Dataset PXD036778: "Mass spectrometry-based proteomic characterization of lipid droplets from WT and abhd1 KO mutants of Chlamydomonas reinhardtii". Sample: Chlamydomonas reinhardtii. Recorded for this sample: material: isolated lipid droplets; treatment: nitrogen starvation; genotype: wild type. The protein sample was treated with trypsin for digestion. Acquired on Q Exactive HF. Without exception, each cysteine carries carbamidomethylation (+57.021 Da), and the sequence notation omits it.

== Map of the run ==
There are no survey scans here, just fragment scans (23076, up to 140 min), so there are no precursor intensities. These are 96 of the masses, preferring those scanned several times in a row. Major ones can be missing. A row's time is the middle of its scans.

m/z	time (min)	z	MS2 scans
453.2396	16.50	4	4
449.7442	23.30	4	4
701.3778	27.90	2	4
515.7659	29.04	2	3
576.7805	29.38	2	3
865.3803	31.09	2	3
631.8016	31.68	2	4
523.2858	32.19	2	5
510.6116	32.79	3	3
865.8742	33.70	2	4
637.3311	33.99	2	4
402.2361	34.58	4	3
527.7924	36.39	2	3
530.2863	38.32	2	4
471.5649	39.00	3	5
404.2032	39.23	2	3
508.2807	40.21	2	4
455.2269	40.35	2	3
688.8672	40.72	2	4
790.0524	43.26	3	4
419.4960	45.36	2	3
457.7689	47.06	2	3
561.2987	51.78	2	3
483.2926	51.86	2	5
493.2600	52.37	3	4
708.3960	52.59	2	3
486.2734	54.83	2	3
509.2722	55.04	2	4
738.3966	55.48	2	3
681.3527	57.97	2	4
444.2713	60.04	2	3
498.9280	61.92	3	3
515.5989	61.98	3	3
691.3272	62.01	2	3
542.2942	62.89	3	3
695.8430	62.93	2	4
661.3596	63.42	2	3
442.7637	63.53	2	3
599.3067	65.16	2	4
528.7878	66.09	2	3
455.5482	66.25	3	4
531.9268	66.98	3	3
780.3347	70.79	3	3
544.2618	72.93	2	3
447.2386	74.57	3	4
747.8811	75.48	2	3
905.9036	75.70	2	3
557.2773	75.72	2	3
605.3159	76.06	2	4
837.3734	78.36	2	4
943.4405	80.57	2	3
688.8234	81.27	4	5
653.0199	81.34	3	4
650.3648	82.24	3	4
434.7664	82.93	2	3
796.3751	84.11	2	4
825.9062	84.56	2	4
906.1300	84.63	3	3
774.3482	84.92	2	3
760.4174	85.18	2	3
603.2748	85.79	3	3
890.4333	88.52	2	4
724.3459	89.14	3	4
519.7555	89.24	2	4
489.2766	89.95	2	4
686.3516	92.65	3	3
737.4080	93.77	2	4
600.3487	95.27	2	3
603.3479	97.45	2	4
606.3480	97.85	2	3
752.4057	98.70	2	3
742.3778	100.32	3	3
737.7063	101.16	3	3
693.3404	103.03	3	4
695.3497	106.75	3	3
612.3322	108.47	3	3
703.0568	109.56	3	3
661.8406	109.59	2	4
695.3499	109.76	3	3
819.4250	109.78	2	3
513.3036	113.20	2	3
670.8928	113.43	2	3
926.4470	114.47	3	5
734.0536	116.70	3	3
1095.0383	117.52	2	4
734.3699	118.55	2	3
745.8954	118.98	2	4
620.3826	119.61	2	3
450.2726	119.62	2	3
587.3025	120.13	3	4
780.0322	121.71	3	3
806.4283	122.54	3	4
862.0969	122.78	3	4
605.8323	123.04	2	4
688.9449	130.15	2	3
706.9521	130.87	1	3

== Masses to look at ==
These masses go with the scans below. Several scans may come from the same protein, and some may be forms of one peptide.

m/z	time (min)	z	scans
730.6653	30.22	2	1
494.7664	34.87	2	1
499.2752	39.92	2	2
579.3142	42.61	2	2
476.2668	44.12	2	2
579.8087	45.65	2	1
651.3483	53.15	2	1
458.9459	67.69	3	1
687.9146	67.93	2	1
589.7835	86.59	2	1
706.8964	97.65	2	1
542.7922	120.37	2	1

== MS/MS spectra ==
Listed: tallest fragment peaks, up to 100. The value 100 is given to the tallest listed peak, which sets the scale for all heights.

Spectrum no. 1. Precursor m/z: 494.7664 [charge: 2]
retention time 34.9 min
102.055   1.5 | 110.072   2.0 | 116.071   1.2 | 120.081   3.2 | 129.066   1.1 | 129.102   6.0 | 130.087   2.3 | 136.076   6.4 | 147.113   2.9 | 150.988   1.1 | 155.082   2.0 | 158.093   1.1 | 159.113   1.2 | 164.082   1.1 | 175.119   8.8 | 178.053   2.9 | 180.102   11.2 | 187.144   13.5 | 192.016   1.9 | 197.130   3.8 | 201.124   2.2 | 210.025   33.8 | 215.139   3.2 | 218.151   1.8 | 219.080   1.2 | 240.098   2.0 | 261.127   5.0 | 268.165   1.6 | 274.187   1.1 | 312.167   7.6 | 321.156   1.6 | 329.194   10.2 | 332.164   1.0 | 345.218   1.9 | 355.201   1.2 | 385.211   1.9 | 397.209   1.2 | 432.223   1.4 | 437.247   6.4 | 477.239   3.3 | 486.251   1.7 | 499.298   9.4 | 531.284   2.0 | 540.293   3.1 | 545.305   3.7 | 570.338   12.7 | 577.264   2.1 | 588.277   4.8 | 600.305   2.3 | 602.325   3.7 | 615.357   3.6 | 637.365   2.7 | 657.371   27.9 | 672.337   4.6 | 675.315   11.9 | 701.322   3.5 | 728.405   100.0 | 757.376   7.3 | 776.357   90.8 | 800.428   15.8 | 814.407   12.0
Best hit: LM(ox)ASAGIPGR [very high, 99%]
Peak assignments:
ion	m/z
y(1)	175.119
y(3)	329.194
y(5)	499.298
y(6)	570.338
y(7)	657.371
y(8)	728.405
b(2)	261.127
b(3)	332.164
b(9)	814.407
y(1)-NH3	158.093
y(3)-NH3	312.167
b(2)-CH4SO	197.130
b(3)-CH4SO	268.165
b(4)-CH4SO	355.201
p-NH3^2	486.251
internal AG	129.066
internal PG	155.082
internal M(ox)A	219.080

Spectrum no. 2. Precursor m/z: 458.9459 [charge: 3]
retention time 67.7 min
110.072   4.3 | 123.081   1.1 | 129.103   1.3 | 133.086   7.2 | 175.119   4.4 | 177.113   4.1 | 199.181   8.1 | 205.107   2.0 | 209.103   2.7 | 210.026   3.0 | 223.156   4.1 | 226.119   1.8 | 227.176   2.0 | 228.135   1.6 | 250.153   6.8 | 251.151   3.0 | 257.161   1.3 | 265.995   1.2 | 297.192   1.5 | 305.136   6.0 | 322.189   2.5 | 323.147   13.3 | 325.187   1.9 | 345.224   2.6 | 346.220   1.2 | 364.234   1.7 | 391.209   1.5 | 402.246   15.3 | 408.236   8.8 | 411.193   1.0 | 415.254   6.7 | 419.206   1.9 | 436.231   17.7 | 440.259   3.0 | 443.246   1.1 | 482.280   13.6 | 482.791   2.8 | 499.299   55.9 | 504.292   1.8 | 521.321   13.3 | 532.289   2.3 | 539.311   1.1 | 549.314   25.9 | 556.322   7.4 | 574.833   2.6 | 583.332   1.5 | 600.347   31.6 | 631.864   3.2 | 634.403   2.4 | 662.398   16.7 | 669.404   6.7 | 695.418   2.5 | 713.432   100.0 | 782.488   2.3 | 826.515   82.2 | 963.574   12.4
Best hit: ILNAHIITPGAVR [very high, 99%]
Peak assignments:
ion	m/z
y(1)	175.119
y(3)	345.224
y(4)	402.246
y(5)	499.299
y(5)^2	250.153
y(6)	600.347
y(7)	713.432
y(8)	826.515
y(9)	963.574
y(11)^2	574.833
b(2)	227.176
b(5)	549.314
b(6)	662.398
y(2)-NH3	257.161
y(7)-H2O	695.418
b(5)-NH3	532.289
a(2)	199.181
a(5)	521.321
a(6)	634.403
internal AH	209.103
internal HI-CO	223.156
internal PGA	226.119
internal LN	228.135
internal HI	251.151
internal AHI	322.189
internal NAH	323.147
internal PGAV	325.187
internal HII	364.234
internal LNAH	436.231
immonium H	110.072

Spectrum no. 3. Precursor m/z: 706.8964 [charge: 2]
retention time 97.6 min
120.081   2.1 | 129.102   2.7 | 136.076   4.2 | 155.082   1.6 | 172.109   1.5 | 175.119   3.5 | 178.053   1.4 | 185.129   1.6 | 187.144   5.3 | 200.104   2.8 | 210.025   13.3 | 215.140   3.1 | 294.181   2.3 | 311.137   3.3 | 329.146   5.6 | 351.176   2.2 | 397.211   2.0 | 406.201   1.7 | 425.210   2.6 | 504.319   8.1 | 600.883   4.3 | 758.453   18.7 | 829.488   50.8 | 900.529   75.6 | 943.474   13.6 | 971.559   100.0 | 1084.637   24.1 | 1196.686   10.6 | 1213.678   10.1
Best hit: QAELAAASLQALAR [very high, 99%]
Peak assignments:
ion	m/z
y(1)	175.119
y(7)	758.453
y(8)	829.488
y(9)	900.529
y(10)	971.559
y(11)	1084.637
y(12)	1213.678
b(2)	200.104
b(3)	329.146
b(3)-H2O	311.137
b(4)-NH3	425.210
a(2)	172.109
internal LA	185.129

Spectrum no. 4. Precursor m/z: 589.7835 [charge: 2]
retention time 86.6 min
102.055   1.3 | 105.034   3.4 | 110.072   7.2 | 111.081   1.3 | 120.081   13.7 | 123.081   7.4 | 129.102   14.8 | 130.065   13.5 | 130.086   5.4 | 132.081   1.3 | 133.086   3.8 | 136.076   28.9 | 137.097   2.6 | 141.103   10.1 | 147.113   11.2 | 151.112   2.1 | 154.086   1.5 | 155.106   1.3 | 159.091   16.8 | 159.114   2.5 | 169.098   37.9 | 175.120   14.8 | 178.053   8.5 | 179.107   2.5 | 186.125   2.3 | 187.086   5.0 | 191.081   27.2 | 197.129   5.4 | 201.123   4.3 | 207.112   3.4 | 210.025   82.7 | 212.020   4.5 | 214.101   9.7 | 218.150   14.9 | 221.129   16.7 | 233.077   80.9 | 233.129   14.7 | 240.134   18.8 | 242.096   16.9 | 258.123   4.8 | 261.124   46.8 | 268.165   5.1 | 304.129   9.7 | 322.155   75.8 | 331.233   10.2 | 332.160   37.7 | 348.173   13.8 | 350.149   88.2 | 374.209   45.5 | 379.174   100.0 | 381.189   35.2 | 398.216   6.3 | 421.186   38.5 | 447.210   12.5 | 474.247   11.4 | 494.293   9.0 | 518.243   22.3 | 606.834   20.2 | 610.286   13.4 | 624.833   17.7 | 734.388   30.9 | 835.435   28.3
Best hit: no confident match

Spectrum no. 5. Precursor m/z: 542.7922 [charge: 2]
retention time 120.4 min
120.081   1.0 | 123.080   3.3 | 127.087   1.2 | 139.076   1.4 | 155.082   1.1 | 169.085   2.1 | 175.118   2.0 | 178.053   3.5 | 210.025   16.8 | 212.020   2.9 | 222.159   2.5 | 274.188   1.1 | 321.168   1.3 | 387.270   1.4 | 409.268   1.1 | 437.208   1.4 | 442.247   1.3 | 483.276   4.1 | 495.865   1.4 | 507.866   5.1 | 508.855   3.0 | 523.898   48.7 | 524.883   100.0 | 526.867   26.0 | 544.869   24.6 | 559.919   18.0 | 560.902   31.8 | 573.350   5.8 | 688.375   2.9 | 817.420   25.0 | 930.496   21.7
Best hit: none found

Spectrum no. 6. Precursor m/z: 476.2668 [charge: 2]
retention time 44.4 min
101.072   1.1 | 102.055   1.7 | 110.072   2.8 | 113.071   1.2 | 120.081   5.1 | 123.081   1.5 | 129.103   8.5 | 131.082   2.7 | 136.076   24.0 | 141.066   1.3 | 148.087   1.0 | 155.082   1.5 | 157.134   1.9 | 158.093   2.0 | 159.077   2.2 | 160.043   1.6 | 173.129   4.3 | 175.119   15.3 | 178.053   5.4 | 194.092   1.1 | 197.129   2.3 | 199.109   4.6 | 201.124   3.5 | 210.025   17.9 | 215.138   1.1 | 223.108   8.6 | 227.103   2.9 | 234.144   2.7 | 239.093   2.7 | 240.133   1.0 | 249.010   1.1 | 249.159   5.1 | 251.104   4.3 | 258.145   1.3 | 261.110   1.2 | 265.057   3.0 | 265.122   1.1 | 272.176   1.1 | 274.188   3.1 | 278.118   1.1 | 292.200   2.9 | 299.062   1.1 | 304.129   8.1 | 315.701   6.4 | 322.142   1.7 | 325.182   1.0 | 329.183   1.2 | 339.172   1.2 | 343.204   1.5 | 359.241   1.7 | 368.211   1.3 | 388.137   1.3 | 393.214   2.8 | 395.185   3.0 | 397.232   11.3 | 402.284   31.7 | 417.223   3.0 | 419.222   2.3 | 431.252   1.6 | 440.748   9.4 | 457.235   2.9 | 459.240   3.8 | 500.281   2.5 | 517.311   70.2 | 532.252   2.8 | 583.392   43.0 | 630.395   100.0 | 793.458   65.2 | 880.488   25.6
Best hit: ASYLDKVR [very high, 99%]
Peak assignments:
ion	m/z
y(1)	175.119
y(2)	274.188
y(3)	402.284
y(4)	517.311
y(5)	630.395
y(5)^2	315.701
y(6)	793.458
y(6)^2	397.232
y(7)	880.488
y(7)^2	440.748
b(2)	159.077
b(3)	322.142
y(1)-NH3	158.093
y(4)-NH3	500.281
b(2)-H2O	141.066
b(3)-H2O	304.129
a(2)	131.082
internal SY-CO	223.108
internal SY	251.104
immonium Y	136.076

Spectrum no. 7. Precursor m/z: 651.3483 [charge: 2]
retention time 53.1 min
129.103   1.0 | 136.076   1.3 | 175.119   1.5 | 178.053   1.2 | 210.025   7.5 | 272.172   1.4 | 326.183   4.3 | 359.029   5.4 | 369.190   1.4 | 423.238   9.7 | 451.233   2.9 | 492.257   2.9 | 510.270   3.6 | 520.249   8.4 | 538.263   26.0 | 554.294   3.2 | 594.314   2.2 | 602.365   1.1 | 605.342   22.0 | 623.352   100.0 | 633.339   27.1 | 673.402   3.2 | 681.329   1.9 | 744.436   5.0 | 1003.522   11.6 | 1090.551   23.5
Best hit: LPSGSDAATLAAAR via the M+1 peak [very high, 99%]
Peak assignments:
ion	m/z
y(1)	175.119
y(6)	602.365
y(7)	673.402
y(8)	744.436
y(11)	1003.522
y(12)	1090.551
b(8)-H2O	681.329

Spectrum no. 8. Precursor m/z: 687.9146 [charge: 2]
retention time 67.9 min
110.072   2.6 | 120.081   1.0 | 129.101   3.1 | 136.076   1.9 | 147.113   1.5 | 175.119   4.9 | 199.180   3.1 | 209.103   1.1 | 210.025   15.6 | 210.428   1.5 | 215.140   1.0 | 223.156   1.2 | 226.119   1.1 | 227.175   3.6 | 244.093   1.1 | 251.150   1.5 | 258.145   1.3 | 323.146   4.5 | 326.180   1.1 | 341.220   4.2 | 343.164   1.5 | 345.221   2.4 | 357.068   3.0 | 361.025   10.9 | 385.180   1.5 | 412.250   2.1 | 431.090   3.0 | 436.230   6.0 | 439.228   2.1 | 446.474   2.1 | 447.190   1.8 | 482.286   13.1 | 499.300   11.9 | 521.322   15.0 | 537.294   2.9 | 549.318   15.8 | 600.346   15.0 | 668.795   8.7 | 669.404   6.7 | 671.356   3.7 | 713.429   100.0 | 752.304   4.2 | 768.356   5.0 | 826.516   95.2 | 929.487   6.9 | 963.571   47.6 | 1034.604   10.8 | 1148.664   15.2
The same neutral mass as scan 2, at another charge and at about the same time. The peaks in common include that scan's b(5), y(1), y(3), y(5), y(6), y(7), y(8) and y(9).
Best hit: ILNAHIITPGAVR [very high, 99%]
Peak assignments:
ion	m/z
y(1)	175.119
y(3)	345.221
y(5)	499.300
y(6)	600.346
y(7)	713.429
y(8)	826.516
y(9)	963.571
y(9)^2	482.286
y(10)	1034.604
y(11)	1148.664
b(2)	227.175
b(3)	341.220
b(4)	412.250
b(5)	549.318
a(2)	199.180
a(5)	521.322
internal AH	209.103
internal IT	215.140
internal HI-CO	223.156
internal PGA	226.119
internal HI	251.150
internal NAH	323.146
internal LNAH	436.230
immonium H	110.072

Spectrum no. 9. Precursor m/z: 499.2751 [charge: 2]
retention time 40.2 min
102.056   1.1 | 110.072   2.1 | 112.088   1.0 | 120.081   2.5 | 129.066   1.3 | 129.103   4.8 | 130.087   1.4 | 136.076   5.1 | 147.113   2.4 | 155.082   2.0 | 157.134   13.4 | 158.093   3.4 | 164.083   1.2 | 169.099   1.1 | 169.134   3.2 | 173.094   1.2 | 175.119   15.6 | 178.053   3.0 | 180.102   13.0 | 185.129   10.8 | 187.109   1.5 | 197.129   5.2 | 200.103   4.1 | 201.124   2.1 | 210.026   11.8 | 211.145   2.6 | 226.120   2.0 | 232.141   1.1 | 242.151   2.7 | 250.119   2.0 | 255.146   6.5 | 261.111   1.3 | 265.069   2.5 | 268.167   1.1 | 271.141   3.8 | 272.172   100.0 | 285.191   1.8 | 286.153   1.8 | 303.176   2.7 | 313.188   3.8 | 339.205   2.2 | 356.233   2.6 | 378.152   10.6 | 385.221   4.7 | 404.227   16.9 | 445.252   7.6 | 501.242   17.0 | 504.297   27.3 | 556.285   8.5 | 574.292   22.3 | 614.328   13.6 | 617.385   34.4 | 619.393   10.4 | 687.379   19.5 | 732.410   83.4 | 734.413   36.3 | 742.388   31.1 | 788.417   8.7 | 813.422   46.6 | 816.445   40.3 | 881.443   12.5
Best hit: ALAGALGGDPR [very high, 99%]
Peak assignments:
ion	m/z
y(1)	175.119
y(2)	272.172
y(5)	501.242
y(6)	614.328
y(8)	742.388
y(9)	813.422
b(2)	185.129
b(4)	313.188
y(1)-NH3	158.093
y(2)-NH3	255.146
a(2)	157.134
a(4)	285.191
internal AGA	200.103
internal LAG	242.151
immonium R-NH3	112.088

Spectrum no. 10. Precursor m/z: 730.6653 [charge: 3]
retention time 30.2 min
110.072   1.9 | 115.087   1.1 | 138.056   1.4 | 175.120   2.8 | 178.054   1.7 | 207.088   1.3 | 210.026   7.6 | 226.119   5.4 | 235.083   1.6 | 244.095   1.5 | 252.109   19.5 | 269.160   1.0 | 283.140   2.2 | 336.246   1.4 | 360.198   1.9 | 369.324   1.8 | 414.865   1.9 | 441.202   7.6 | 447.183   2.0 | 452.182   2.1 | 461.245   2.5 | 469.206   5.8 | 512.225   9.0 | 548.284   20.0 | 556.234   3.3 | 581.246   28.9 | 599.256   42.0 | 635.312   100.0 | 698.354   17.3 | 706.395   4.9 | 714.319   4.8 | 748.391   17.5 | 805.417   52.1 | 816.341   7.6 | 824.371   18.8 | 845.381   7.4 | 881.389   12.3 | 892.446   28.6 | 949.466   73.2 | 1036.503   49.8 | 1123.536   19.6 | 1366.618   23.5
Best hit: HNPYSPQGADSSGSGISSTNAR [very high, 99%]
Peak assignments:
ion	m/z
y(1)	175.120
y(3)	360.198
y(4)	461.245
y(5)	548.284
y(6)	635.312
y(7)	748.391
y(8)	805.417
y(9)	892.446
y(10)	949.466
y(11)	1036.503
y(12)	1123.536
y(15)	1366.618
b(2)	252.109
b(4)	512.225
b(5)	599.256
b(7)	824.371
b(8)	881.389
b(8)^2	441.202
b(2)-NH3	235.083
b(5)-H2O	581.246
internal PQ	226.119
internal GAD	244.095
internal PQG	283.140
internal PQGAD	469.206
internal PQGADS	556.234
immonium H	110.072

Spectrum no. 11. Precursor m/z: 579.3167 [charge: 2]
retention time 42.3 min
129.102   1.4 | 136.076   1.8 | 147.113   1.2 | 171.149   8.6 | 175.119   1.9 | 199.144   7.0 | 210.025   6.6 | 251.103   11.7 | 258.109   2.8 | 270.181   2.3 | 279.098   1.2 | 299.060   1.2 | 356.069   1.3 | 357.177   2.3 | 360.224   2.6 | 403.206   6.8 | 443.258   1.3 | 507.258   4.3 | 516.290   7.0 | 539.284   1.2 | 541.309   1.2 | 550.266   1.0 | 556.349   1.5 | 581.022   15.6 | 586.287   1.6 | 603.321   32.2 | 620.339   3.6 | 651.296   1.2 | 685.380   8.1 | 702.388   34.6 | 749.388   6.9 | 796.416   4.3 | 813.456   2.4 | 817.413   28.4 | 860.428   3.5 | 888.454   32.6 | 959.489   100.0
Best hit: VVAADVSIGNGR [very high, 99%]
Peak assignments:
ion	m/z
y(1)	175.119
y(4)	403.206
y(5)	516.290
y(6)	603.321
y(7)	702.388
y(8)	817.413
y(9)	888.454
y(10)	959.489
b(2)	199.144
b(3)	270.181
a(2)	171.149
internal AAD	258.109
internal VAAD	357.177
Another precursor seems to contribute: DYQELM(ox)NVK (2+), giving y(1) 147.113, b(2) 279.098, y(3) 360.224, y(4) 507.258, y(5) 620.339, y(6) 749.388

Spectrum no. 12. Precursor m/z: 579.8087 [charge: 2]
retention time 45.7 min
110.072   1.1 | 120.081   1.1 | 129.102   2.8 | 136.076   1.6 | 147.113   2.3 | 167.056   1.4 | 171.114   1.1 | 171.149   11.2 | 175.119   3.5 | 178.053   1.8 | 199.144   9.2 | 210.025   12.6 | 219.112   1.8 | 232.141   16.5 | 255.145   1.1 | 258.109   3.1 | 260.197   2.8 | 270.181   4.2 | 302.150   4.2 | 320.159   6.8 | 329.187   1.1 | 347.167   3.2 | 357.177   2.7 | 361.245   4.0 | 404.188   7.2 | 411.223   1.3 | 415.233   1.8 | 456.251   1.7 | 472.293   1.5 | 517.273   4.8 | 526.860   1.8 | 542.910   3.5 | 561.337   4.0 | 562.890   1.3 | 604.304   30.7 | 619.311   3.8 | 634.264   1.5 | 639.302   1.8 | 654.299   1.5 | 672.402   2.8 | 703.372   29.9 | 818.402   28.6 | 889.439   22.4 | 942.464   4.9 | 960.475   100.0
Against scan 11, this peptide measures about 0.98 Da heavier. Shared peaks include scan 11's b(2), b(3) and y(1). Moved by the same mass: that scan's y(4) to 404.188, y(5) to 517.273, y(6) to 604.304, y(7) to 703.372, y(8) to 818.402.
Best hit: VVAADVSIGN(deam)GR [very high, 99%]
Peak assignments:
ion	m/z
y(1)	175.119
y(2)	232.141
y(3)	347.167
y(4)	404.188
y(5)	517.273
y(6)	604.304
y(7)	703.372
y(8)	818.402
y(9)	889.439
y(10)	960.475
b(2)	199.144
b(3)	270.181
y(10)-H2O	942.464
a(2)	171.149
internal VA	171.114
internal AAD	258.109
internal VAAD	357.177

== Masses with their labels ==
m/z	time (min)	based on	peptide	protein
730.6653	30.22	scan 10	HNPYSPQGADSSGSGISSTNAR	DUF676 domain-containing protein (A0A2K3DRS6)
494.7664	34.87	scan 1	LM(ox)ASAGIPGR	DUF676 domain-containing protein (A0A2K3DRS6)
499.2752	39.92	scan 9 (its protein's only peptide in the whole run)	ALAGALGGDPR	Uncharacterized protein (A8IJC4) (rests on one peptide)
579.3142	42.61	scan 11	VVAADVSIGNGR	FAS1 domain-containing protein (A0A2K3D1W6)
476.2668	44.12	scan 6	ASYLDKVR	KRT10 of Homo sapiens (or a close relative), a contaminant
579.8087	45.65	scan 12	VVAADVSIGN(deam)GR	FAS1 domain-containing protein (A0A2K3D1W6)
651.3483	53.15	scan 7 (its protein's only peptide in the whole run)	LPSGSDAATLAAAR via the M+1 peak	Uncharacterized protein (A0A2K3CN32) (rests on one peptide)
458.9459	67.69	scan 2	ILNAHIITPGAVR	FAS1 domain-containing protein (A0A2K3D1W6)
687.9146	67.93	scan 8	ILNAHIITPGAVR	FAS1 domain-containing protein (A0A2K3D1W6)
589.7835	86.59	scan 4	unknown	-
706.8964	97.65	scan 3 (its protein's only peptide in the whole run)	QAELAAASLQALAR	FAD/NAD(P)-binding domain-containing protein (A0A2K3D749) (rests on one peptide)
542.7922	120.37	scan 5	unknown	-

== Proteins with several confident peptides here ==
- Scans 1 and 10: 2 peptides of DUF676 domain-containing protein (CHLRE_05g233850v5, A0A2K3DRS6). These scans cover residues 291-312 and 377-386 of its 1035 residues.
- Scans 2, 8, 11 and 12: 2 peptides of FAS1 domain-containing protein (CHLRE_12g492650v5, A0A2K3D1W6). These scans cover residues 440-451 and 543-555 of its 660 residues.